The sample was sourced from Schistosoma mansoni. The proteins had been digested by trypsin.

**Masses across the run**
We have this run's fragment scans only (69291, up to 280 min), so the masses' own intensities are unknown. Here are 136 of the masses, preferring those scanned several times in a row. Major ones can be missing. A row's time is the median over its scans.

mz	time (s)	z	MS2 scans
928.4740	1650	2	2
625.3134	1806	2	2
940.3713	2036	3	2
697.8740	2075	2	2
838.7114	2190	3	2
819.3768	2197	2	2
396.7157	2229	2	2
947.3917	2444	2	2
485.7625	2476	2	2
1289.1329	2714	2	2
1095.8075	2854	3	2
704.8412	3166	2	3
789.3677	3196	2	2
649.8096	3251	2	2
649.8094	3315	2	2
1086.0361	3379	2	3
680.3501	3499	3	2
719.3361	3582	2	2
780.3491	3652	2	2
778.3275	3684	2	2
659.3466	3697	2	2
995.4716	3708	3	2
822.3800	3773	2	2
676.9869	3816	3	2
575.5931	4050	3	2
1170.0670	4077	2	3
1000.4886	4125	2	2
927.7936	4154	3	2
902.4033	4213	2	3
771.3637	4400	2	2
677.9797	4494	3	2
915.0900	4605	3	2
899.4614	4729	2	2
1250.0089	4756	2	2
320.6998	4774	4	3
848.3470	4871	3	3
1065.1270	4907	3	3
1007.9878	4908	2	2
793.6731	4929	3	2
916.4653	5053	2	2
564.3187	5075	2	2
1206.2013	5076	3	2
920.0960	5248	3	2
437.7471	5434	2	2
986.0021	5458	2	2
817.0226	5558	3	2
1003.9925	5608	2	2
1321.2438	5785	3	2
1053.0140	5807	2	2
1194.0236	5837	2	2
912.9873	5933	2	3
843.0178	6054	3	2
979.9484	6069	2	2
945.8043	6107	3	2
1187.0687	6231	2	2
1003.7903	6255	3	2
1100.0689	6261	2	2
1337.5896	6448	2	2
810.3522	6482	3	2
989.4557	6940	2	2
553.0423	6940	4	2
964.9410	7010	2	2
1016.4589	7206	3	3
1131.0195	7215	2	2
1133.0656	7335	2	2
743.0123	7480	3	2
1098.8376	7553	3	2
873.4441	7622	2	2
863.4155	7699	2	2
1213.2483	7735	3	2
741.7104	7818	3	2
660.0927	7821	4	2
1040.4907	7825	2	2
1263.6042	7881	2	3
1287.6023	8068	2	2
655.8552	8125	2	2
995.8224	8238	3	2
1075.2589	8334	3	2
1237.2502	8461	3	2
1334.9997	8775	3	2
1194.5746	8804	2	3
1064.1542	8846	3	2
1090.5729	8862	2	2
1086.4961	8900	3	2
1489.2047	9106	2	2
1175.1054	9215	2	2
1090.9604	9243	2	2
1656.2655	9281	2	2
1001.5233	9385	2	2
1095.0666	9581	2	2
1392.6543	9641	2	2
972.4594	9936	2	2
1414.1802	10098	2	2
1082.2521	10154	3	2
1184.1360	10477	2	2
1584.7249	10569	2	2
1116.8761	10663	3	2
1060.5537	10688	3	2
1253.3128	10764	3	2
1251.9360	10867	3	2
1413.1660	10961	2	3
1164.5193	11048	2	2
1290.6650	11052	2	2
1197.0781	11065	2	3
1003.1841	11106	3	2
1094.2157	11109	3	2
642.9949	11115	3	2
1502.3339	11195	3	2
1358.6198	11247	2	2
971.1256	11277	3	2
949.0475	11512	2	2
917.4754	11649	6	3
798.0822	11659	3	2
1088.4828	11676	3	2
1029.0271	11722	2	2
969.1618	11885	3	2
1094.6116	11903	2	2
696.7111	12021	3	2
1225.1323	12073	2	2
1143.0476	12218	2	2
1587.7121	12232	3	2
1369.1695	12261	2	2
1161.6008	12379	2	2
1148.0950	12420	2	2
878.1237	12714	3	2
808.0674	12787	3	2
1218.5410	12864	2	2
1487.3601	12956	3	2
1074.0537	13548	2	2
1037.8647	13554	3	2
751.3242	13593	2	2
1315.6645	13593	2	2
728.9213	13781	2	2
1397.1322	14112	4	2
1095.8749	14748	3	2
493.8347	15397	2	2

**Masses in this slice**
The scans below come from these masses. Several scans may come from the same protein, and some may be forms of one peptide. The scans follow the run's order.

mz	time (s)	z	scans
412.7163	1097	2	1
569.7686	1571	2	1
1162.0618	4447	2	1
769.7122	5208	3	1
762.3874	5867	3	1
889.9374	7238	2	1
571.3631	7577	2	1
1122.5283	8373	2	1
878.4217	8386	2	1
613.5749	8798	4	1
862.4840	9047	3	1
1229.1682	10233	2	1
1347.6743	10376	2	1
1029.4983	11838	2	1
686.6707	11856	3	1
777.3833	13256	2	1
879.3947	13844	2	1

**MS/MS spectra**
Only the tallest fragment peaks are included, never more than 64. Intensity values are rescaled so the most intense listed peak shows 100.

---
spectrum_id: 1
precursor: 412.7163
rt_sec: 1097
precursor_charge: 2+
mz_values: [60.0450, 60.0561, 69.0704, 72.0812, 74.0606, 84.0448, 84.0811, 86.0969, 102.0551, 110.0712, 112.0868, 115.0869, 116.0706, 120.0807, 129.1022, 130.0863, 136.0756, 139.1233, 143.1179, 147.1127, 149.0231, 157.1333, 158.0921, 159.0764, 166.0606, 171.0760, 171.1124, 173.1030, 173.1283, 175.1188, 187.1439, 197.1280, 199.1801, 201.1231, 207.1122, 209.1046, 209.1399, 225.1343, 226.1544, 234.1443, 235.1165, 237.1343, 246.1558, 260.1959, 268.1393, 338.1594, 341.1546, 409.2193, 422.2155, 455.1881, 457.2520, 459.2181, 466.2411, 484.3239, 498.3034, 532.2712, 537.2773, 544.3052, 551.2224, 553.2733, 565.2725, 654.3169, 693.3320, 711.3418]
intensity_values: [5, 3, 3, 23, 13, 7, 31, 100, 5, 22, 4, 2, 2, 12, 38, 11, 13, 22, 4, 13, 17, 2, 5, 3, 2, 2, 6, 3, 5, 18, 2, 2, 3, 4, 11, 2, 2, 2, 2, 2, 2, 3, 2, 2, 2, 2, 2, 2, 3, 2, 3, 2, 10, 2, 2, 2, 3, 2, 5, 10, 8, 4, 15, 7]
Peak annotations: y1 (175.1188), y2 (246.1558), y3 (409.2193), y4 (466.2411), y5 (553.2733), y6 (654.3169), y7 (711.3418), b2 (171.1124), y1-NH3 (158.0921), y7-H2O (693.3320), a2 (143.1179), imm(S) (60.0450), imm(T) (74.0606), imm(L/I) (86.0969), imm(R-NH3) (112.0868), imm(Y) (136.0756)
Best candidate: LGTSGYAR [99%]

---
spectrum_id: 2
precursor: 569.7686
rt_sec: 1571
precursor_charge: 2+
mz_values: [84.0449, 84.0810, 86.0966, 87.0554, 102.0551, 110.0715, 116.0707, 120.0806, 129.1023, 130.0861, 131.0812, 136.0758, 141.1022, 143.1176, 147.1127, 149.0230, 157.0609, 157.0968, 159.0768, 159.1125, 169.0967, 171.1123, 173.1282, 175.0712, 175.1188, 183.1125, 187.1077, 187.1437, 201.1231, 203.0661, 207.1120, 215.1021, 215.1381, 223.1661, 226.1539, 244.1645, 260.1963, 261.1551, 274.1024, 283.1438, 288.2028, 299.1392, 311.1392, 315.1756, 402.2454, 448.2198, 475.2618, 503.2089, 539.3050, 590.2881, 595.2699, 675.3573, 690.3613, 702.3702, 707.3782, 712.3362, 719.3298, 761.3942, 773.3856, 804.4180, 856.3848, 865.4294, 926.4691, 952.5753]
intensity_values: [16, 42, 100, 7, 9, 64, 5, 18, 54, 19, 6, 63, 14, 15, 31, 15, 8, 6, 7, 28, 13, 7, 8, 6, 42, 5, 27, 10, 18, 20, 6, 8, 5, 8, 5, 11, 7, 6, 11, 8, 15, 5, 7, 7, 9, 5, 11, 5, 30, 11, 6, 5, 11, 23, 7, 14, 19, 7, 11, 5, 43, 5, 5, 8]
Peak annotations: y1 (175.1188), y2 (288.2028), y3 (402.2454), y4 (539.3050), y5 (702.3702), y6 (865.4294), b2 (203.0661), b3 (274.1024), a2 (175.0712), imm(L/I) (86.0966), imm(N) (87.0554), imm(H) (110.0715), imm(Y) (136.0758)
Best candidate: SDAYYHNLR [99%]

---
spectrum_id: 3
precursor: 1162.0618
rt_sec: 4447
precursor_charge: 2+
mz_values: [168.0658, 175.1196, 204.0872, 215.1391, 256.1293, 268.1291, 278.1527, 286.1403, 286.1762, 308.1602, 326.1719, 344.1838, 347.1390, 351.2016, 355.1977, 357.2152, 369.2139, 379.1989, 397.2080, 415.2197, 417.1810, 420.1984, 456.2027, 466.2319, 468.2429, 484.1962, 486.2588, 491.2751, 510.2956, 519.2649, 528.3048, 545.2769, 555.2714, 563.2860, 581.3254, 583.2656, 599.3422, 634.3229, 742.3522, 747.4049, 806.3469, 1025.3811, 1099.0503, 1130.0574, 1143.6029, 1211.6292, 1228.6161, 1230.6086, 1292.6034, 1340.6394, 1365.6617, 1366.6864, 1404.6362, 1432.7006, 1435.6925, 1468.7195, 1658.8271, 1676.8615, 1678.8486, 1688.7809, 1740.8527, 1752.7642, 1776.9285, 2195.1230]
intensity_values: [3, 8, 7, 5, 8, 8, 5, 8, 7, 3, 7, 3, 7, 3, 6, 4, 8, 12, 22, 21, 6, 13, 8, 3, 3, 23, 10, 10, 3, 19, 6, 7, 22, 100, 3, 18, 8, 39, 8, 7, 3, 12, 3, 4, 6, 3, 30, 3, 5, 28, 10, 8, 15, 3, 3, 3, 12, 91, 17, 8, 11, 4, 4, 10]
Peak annotations: y1 (175.1196), y12 (1292.6034), y16 (1740.8527), b3 (347.1390), b4 (484.1962), b5 (583.2656), y12-CH4SO (1228.6161), y16-CH4SO (1676.8615), b4-CH4SO (420.1984), b5-CH4SO (519.2649), a4 (456.2027), a5 (555.2714), parent-CH4SO++ (1130.0574)
Best candidate: M[+15.9949]AQHVPTLHPTSEELSIGGM[+15.9949]R [90%]

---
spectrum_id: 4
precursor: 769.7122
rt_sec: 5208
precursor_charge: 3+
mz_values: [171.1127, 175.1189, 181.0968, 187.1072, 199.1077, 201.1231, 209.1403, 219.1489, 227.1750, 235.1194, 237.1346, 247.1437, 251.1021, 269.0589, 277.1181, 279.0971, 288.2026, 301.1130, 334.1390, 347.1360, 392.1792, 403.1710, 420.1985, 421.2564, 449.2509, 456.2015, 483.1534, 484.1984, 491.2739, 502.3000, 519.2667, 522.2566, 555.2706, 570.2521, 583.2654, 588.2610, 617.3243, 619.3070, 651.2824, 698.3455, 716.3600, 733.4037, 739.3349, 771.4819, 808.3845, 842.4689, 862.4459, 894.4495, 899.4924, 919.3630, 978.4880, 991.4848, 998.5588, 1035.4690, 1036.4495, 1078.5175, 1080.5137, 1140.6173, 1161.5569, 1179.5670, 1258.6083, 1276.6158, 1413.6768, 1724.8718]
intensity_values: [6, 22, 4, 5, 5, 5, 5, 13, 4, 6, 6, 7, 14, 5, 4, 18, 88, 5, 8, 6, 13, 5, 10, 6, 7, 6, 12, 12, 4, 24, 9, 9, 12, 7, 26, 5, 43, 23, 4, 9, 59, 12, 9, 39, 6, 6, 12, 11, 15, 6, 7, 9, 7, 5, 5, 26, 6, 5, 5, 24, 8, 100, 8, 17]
Relative to scan 3, the neutral mass is about 15.99 Da lighter. Shared peaks include that scan's b3, b4, b5 and y1. Moved by the same mass: that scan's y12 to 1276.6158, y16 to 1724.8718.
Peak annotations: y1 (175.1189), y4 (420.1985), y7 (733.4037), y8 (862.4459), y9 (991.4848), y10 (1078.5175), y11 (1179.5670), y12 (1276.6158), y13 (1413.6768), y16 (1724.8718), b3 (347.1360), b4 (484.1984), b5 (583.2654), b8 (894.4495), y4-NH3 (403.1710), y11-H2O (1161.5569), y12-H2O (1258.6083), y13-H2O++ (698.3455), b5-CH4SO (519.2667), a4 (456.2015), a5 (555.2706), internal PTLH (449.2509)
Best candidate: M[+15.9949]AQHVPTLHPTSEELSIGGMR [99%]

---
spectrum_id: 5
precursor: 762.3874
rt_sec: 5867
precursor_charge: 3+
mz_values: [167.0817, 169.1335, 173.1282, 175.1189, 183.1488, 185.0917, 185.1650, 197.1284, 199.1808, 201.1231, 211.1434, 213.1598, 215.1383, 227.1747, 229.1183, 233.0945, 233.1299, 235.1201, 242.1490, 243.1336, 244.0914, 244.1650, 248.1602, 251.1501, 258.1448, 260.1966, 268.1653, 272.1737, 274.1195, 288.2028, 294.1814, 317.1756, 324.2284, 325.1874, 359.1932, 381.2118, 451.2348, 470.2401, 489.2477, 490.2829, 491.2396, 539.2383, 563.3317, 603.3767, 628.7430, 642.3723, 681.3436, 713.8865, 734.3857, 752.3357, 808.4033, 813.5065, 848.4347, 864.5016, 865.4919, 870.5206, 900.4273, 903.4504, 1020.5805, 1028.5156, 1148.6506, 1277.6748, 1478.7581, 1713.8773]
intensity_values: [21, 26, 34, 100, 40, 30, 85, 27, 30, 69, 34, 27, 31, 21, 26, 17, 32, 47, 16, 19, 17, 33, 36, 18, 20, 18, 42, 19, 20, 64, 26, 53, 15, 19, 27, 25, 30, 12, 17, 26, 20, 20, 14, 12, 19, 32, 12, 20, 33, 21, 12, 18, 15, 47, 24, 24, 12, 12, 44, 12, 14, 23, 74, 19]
Peak annotations: y1 (175.1189), y7 (864.5016), y9 (1020.5805), y10 (1148.6506), y11 (1277.6748), y13 (1478.7581), y14++ (808.4033), b2 (213.1598), y15-NH3++ (848.4347), a2 (185.1650), internal GVT (258.1448)
Best candidate: VLSDASPHSNEQGVTFQITVR [90%]

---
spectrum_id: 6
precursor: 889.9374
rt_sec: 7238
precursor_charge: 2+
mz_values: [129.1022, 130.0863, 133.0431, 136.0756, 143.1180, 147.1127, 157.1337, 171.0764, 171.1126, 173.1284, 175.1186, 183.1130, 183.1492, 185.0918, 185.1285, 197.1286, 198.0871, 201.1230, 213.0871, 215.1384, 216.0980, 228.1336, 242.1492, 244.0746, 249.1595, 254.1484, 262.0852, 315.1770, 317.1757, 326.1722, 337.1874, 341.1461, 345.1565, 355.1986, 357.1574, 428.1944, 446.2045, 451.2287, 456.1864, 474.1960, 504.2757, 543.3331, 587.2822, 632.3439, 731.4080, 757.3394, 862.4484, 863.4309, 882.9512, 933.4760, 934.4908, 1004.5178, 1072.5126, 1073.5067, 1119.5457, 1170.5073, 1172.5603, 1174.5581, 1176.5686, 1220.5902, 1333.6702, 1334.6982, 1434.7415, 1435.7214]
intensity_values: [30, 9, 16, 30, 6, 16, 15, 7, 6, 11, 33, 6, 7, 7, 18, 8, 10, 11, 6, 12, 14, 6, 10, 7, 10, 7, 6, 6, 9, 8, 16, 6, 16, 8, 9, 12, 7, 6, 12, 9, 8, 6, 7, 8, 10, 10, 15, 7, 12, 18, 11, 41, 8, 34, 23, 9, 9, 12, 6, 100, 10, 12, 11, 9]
Peak annotations: y1 (175.1186), y4 (504.2757), y5 (632.3439), y6 (731.4080), y7 (862.4484), y8 (933.4760), y9 (1004.5178), y10 (1119.5457), y11 (1220.5902), y12 (1333.6702), y13 (1434.7415), b2 (185.1285), b3 (345.1565), b4 (446.2045), b4-H2O (428.1944), a2 (157.1337), internal SI-CO (173.1284), internal SI-H2O (183.1130), internal TI-H2O (197.1286), internal QS-H2O (198.0871), internal SI (201.1230), internal TI (215.1384), internal QS (216.0980), internal VQ (228.1336), internal C[+57.0215]T-H2O (244.0746), internal C[+57.0215]T (262.0852), imm(C(cam)) (133.0431)
Best candidate: ALC[+57.0215]TITDAAMVQSIER [90%]

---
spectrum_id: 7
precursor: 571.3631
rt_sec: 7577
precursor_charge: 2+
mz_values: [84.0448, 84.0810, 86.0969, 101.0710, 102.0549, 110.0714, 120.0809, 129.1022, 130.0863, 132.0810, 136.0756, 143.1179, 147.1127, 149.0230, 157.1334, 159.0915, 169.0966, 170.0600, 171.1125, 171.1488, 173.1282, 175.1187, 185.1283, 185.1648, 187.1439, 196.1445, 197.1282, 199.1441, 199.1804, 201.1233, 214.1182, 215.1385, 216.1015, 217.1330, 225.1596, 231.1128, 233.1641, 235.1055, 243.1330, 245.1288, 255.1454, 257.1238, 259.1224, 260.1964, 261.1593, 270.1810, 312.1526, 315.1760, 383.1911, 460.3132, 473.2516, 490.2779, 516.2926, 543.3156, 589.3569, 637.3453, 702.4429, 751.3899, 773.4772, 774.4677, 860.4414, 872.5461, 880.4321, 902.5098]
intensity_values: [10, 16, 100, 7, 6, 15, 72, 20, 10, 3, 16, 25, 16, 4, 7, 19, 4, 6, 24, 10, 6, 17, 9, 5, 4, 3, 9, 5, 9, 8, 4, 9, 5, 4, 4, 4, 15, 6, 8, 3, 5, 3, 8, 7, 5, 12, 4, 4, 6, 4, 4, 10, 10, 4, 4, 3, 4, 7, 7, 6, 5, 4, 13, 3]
Peak annotations: y1 (147.1127), y2 (260.1964), y4 (460.3132), y5 (589.3569), y6 (702.4429), y7 (773.4772), y8 (872.5461), b2 (171.1125), b3 (270.1810), y1-H2O (129.1022), y1-NH3 (130.0863), a2 (143.1179), imm(E-H2O) (84.0448), imm(K-NH3) (84.0810), imm(L/I) (86.0969), imm(E) (102.0549)
Best candidate: AVVVAIESIIK [99%]

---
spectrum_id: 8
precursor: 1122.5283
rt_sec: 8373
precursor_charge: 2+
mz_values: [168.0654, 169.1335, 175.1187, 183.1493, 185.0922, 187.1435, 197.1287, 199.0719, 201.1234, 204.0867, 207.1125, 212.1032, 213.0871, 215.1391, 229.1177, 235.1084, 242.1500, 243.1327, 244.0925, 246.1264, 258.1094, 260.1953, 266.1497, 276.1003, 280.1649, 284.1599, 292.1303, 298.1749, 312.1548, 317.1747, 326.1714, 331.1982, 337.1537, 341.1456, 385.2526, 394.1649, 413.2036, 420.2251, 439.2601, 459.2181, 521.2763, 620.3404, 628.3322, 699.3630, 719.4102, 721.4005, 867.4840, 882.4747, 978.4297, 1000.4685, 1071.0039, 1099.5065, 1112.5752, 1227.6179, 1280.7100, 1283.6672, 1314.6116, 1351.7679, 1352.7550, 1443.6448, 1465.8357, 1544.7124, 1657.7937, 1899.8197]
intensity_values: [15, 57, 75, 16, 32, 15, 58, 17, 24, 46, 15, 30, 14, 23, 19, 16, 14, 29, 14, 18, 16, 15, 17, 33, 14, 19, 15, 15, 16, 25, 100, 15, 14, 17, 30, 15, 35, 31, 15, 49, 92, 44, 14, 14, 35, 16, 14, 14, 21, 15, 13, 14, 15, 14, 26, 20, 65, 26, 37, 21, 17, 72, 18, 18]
Peak annotations: y2 (260.1953), y3 (420.2251), y4 (521.2763), y5 (620.3404), y6 (719.4102), y7 (882.4747), y9 (1112.5752), y11 (1314.6116), y12 (1443.6448), y13 (1544.7124), y14 (1657.7937), b3-H2O (244.0925), b4-H2O (341.1456), internal SPV-H2O (266.1497), internal SPV (284.1599), internal PVE (326.1714), internal SPVE (413.2036)
Best candidate: SSSPVELTESDTEYVVTC[+57.0215]IK [99%]

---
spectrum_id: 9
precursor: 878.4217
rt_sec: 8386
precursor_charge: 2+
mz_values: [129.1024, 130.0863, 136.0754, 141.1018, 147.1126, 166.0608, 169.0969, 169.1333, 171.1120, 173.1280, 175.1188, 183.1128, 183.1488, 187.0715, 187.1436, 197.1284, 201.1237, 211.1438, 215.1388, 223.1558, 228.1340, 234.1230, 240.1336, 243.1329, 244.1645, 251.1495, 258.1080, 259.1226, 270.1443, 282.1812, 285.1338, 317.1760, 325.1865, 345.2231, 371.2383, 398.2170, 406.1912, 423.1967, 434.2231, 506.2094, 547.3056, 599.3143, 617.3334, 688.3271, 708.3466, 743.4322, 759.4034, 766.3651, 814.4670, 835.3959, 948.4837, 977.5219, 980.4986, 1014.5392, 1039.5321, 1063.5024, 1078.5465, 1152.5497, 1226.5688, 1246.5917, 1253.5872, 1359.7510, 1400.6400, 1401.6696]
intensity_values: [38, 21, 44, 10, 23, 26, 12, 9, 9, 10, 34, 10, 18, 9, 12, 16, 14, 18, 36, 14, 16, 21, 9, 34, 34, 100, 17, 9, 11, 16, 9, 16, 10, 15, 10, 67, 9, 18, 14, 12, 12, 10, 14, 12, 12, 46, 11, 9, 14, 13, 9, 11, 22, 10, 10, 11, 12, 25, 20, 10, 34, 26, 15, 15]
Peak annotations: y1 (147.1126), y2 (244.1645), y6 (688.3271), y7 (835.3959), y8 (948.4837), y9 (1063.5024), y10 (1226.5688), b2 (243.1329), y1-H2O (129.1024), y1-NH3 (130.0863), a2 (215.1388), imm(Y) (136.0754)
Best candidate: IESSIYDLFNNTDPK [99%]
Likely also present: IHFPLATYAPVISAEK, charge 2, m/z 878.99; its peaks: b2 (251.1495), b3 (398.2170), y4 (434.2231), y5 (547.3056), y7 (743.4322), y8 (814.4670), b9 (1014.5392), y13 (1359.7510)

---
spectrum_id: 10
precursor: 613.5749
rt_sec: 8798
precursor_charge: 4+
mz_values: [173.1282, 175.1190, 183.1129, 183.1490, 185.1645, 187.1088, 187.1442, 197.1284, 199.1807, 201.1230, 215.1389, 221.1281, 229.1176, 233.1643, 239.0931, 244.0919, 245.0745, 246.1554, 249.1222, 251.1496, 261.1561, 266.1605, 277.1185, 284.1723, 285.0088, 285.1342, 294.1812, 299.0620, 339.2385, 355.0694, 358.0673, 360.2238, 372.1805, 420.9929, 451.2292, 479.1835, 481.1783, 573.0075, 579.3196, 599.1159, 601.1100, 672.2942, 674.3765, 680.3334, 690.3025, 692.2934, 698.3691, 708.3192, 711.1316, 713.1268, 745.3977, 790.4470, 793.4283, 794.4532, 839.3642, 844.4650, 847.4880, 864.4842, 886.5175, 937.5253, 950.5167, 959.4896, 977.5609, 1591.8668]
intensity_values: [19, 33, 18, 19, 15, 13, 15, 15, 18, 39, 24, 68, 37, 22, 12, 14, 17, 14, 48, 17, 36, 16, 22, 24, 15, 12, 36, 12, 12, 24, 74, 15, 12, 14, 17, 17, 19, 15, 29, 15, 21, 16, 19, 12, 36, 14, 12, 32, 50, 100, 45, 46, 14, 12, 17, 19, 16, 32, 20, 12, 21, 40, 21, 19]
Peak annotations: y2 (284.1723), y6 (745.3977), y7 (844.4650), y8 (959.4896), b2 (229.1176), y2-H2O (266.1605), a2 (201.1230)
Best candidate: LDENPLKPTLEEIDVANYLHK [90%]

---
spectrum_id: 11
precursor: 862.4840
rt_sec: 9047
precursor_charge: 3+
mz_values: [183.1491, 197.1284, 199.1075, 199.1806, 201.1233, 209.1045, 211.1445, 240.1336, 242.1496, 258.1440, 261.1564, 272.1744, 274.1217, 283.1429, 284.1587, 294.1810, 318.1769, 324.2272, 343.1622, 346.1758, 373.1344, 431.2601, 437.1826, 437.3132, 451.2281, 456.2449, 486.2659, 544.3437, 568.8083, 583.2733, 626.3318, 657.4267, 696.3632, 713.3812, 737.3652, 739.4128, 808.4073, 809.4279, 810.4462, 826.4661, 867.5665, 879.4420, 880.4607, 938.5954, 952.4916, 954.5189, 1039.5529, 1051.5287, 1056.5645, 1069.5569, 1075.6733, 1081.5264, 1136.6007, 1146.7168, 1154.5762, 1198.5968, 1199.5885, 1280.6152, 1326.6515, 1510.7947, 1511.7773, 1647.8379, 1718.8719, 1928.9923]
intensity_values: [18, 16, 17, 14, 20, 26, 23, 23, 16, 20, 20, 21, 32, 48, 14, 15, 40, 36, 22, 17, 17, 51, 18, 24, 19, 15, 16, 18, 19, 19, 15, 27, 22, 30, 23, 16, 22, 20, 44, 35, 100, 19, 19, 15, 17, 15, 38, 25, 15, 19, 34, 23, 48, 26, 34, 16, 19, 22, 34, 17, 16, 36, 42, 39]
Peak annotations: y2 (261.1564), y3 (318.1769), y4 (431.2601), y5 (544.3437), y6 (657.4267), y8 (867.5665), y9 (938.5954), y10 (1075.6733), y11 (1146.7168), b2 (258.1440), b6 (713.3812), b7 (826.4661), b8 (954.5189), b9 (1069.5569), b10 (1198.5968), b11 (1326.6515), b13 (1510.7947), b14 (1647.8379), b15 (1718.8719), b17 (1928.9923), b2-H2O (240.1336), b5-NH3 (583.2733), b6-NH3 (696.3632), b7-NH3 (809.4279), b9-H2O (1051.5287), internal PI-CO (183.1491), internal AH (209.1045), internal PI (211.1445), internal LQ (242.1496), internal PIL (324.2272), internal LDN (343.1622), internal QDE (373.1344), internal PILI (437.3132), internal LDNL (456.2449)
Best candidate: KELDNLLQDEQIAHAPILILGNK [99%]

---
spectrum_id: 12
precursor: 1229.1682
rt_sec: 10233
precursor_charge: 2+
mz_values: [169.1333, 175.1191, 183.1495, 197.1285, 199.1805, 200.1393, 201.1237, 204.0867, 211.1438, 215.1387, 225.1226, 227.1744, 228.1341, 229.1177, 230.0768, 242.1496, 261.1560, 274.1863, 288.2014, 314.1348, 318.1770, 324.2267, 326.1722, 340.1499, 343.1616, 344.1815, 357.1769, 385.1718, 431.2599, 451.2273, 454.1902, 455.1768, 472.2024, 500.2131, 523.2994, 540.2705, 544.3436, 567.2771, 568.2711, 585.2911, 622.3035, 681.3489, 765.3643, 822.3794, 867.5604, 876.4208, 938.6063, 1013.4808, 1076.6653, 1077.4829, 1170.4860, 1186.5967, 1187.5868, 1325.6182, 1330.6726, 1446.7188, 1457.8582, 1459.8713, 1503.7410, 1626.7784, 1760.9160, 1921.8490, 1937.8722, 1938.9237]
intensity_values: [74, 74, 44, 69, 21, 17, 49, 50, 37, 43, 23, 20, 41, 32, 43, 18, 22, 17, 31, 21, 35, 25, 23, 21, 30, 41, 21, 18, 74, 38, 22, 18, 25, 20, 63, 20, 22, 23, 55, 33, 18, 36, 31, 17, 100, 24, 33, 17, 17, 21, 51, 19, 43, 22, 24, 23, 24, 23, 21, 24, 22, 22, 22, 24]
Compared with scan 11, the neutral mass is about 128.11 Da lighter. Shared peaks include scan 11's y2, y3, y4, y5, y8 and y9.
Peak annotations: y2 (261.1560), y3 (318.1770), y4 (431.2599), y5 (544.3436), y8 (867.5604), y9 (938.6063), b4 (472.2024), b5 (585.2911), b2-H2O (225.1226), b3-H2O (340.1499), b4-H2O (454.1902), b4-NH3 (455.1768), b5-H2O (567.2771), b6-NH3 (681.3489), a2 (215.1387), internal PIL (324.2267), internal LDN (343.1616), internal LQD (357.1769)
Best candidate: ELDNLLQDEQIAHAPILILGNK [90%]

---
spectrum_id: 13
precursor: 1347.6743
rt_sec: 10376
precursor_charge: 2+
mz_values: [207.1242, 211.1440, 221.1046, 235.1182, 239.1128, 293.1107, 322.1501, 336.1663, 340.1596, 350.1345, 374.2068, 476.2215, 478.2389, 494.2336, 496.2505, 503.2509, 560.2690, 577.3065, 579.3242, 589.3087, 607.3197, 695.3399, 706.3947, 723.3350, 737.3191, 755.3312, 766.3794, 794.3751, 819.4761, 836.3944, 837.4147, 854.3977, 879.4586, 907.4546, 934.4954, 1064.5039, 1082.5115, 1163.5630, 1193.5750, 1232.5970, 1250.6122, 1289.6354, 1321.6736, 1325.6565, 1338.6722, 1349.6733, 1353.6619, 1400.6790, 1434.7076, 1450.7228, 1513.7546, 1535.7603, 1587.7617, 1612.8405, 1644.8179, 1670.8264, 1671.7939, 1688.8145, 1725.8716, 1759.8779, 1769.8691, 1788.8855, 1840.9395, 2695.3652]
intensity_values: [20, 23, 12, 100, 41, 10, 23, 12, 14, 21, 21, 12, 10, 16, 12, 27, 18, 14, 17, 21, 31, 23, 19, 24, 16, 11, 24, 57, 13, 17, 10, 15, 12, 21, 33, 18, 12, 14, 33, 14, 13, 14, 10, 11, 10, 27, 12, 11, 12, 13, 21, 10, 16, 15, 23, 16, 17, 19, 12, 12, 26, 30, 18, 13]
Peak annotations: y4 (503.2509), b12-H2O++ (607.3197), parent-H2O++ (1338.6722)
Best candidate: C[+57.0215]RAAASLSSTLLTRELWSGMEQAR [30%] or HPVVPISSIDAPHYAQASQLYPM[+15.9949]R via the M+1 peak [10%]
Another sequence also explains some of the peaks.

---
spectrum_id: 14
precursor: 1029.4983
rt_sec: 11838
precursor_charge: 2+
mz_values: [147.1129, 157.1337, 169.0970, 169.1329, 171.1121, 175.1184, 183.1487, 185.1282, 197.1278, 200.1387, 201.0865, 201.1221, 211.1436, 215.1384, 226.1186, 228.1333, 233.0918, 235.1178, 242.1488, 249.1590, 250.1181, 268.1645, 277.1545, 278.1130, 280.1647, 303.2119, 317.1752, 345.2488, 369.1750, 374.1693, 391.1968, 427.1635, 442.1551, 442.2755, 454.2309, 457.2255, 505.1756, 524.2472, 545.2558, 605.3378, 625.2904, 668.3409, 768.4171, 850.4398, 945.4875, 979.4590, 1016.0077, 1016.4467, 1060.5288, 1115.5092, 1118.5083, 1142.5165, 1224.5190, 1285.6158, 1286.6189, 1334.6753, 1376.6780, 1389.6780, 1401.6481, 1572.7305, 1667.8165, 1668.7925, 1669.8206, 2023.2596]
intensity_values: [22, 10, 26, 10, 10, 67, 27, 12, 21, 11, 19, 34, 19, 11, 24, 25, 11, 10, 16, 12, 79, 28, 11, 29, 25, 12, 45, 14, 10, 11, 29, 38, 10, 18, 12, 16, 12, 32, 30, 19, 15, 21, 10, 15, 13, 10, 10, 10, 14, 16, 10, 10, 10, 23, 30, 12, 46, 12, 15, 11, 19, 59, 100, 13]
Peak annotations: y1 (175.1184), y4 (524.2472), y8 (1016.4467), y9 (1115.5092), y11 (1285.6158), y15 (1667.8165), b2 (278.1130), b3 (391.1968), b3-NH3 (374.1693), a2 (250.1181), internal PAV (268.1645), y11 isotope (1286.6189)
Best candidate: NYIPAVDGLVFMVDAYDR [90%]

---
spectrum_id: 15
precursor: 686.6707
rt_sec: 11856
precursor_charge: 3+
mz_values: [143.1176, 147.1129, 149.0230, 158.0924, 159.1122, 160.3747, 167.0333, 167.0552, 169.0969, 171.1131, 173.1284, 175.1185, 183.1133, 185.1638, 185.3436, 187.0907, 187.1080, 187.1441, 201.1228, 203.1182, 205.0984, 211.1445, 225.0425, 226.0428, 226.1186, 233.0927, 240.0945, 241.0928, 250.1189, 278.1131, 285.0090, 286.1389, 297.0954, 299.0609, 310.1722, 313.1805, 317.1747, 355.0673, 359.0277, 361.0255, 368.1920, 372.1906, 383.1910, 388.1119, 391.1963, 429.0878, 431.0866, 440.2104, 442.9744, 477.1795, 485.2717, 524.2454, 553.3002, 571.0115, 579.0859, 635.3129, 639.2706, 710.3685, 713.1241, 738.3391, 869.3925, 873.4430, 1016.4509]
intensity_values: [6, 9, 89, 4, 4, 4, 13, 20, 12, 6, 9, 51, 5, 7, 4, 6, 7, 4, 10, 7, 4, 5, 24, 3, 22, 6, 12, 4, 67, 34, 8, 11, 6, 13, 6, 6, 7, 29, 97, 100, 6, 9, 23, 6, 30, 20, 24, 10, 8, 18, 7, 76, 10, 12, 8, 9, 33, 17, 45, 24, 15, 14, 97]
The same neutral mass as scan 14, at another charge and at about the same time. The peaks in common include scan 14's b2, b3, y1, y4 and y8.
Peak annotations: y1 (175.1185), y4 (524.2454), y5 (639.2706), y6 (738.3391), y8 (1016.4509), b2 (278.1131), b3 (391.1963), y1-NH3 (158.0924), a2 (250.1189), internal AVD (286.1389), internal PAVD (383.1910), internal PAVDG (440.2104), internal PAVDGL (553.3002)
Best candidate: NYIPAVDGLVFMVDAYDR [90%]

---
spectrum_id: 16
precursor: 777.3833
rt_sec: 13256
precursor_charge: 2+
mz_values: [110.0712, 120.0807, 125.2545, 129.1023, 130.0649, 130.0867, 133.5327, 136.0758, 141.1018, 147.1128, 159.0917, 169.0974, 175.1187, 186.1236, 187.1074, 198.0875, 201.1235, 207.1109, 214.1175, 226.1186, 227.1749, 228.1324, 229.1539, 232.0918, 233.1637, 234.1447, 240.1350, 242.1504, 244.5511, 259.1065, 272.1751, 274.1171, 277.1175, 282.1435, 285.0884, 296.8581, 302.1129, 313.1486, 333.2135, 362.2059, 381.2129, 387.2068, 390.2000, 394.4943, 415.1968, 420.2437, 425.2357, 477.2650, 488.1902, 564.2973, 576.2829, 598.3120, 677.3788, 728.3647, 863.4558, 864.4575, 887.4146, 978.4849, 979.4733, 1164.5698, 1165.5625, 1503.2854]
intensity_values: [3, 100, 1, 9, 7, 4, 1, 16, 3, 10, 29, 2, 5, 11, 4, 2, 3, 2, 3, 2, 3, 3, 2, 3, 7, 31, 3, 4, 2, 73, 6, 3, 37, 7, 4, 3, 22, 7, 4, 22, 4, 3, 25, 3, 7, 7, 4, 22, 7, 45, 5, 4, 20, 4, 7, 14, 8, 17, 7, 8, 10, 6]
Peak annotations: y1 (147.1128), y2 (234.1447), y3 (333.2135), y4 (420.2437), y5 (477.2650), y6 (564.2973), y7 (677.3788), y8 (863.4558), y9 (978.4849), y10 (1164.5698), b2 (277.1175), b3 (390.2000), b4 (576.2829), y1-H2O (129.1023), y1-NH3 (130.0867), b2-H2O (259.1065), a3 (362.2059), internal SV-H2O (169.0974), internal SV (187.1074), internal LS (201.1235), internal SGS (232.0918), internal WD-CO (274.1171), internal WD (302.1129), internal IWD (415.1968), internal WDW (488.1902), imm(F) (120.0807), imm(W) (159.0917)
Best candidate: [+42.0106]-SFIWDWLSGSVSK [99%]

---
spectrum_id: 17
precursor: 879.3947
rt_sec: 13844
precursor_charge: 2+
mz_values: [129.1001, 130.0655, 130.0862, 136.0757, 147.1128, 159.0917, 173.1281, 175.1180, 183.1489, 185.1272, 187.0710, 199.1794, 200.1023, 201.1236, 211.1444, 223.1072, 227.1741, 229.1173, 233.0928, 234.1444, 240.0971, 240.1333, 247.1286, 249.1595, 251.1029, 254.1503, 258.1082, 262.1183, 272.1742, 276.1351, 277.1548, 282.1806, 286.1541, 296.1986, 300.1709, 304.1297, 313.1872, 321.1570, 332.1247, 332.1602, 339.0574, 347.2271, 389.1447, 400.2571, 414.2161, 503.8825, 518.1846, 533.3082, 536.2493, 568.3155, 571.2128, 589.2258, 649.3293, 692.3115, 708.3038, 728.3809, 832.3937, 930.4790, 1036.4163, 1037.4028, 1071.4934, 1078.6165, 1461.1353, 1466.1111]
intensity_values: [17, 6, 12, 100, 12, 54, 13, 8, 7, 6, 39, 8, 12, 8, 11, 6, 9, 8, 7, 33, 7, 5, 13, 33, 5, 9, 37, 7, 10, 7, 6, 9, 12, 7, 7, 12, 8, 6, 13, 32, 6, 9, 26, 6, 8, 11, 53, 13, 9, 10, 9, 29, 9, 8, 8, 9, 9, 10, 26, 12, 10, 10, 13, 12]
Peak annotations: y2 (247.1286), b3 (332.1247), b4 (389.1447), b5 (518.1846), b6 (589.2258), b9 (1036.4163), y2-H2O (229.1173), b6-H2O (571.2128), a3 (304.1297), internal GEA-H2O (240.0971), internal GEA (258.1082), internal LAQ (313.1872), internal NWL (414.2161), imm(Y) (136.0757), imm(W) (159.0917)
Best candidate: [-17.0265]-QGYGEAFNWLAQYLD [90%]

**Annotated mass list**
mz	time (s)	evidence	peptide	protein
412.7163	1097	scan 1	LGTSGYAR	Transmembrane protein 33 (G4VEZ9)
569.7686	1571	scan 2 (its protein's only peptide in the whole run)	SDAYYHNLR	Putative zyxin/trip6 (G4VQS1) (rests on one peptide)
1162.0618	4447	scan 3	M[+15.9949]AQHVPTLHPTSEELSIGGM[+15.9949]R	small monomeric GTPase (G4V709)
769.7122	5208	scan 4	M[+15.9949]AQHVPTLHPTSEELSIGGMR	small monomeric GTPase (G4V709)
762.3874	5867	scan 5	VLSDASPHSNEQGVTFQITVR	Coatomer subunit gamma (G4V6J3)
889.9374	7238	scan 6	ALC[+57.0215]TITDAAMVQSIER	Coatomer subunit gamma (G4V6J3)
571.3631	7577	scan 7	AVVVAIESIIK	Coatomer subunit gamma (G4V6J3)
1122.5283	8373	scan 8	SSSPVELTESDTEYVVTC[+57.0215]IK	Coatomer subunit gamma (G4V6J3)
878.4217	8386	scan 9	IESSIYDLFNNTDPK	Transcription elongation factor (G4VPZ1)
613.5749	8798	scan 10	LDENPLKPTLEEIDVANYLHK	Translocation protein SEC62 (G4VMU1)
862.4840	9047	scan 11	KELDNLLQDEQIAHAPILILGNK	small monomeric GTPase (G4V709)
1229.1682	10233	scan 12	ELDNLLQDEQIAHAPILILGNK	small monomeric GTPase (G4V709)
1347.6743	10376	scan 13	C[+57.0215]RAAASLSSTLLTRELWSGMEQAR (only a guess)	-
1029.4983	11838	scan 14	NYIPAVDGLVFMVDAYDR	small monomeric GTPase (G4V709)
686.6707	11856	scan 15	NYIPAVDGLVFMVDAYDR	small monomeric GTPase (G4V709)
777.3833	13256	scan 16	[+42.0106]-SFIWDWLSGSVSK	small monomeric GTPase (G4V709)
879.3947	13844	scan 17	[-17.0265]-QGYGEAFNWLAQYLD	small monomeric GTPase (G4V709)

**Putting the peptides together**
- Scans 3, 4, 11, 12, 14, 15, 16 and 17: 6 peptides of small monomeric GTPase (G4V709). These scans cover residues 2-14, 50-70, 88-105, 113-135 and 185-199 of its 199 residues.
- Scans 5, 6, 7 and 8: 4 peptides of Coatomer subunit gamma (G4V6J3). These scans cover residues 133-148, 422-432, 659-678 and 873-893 of its 908 residues.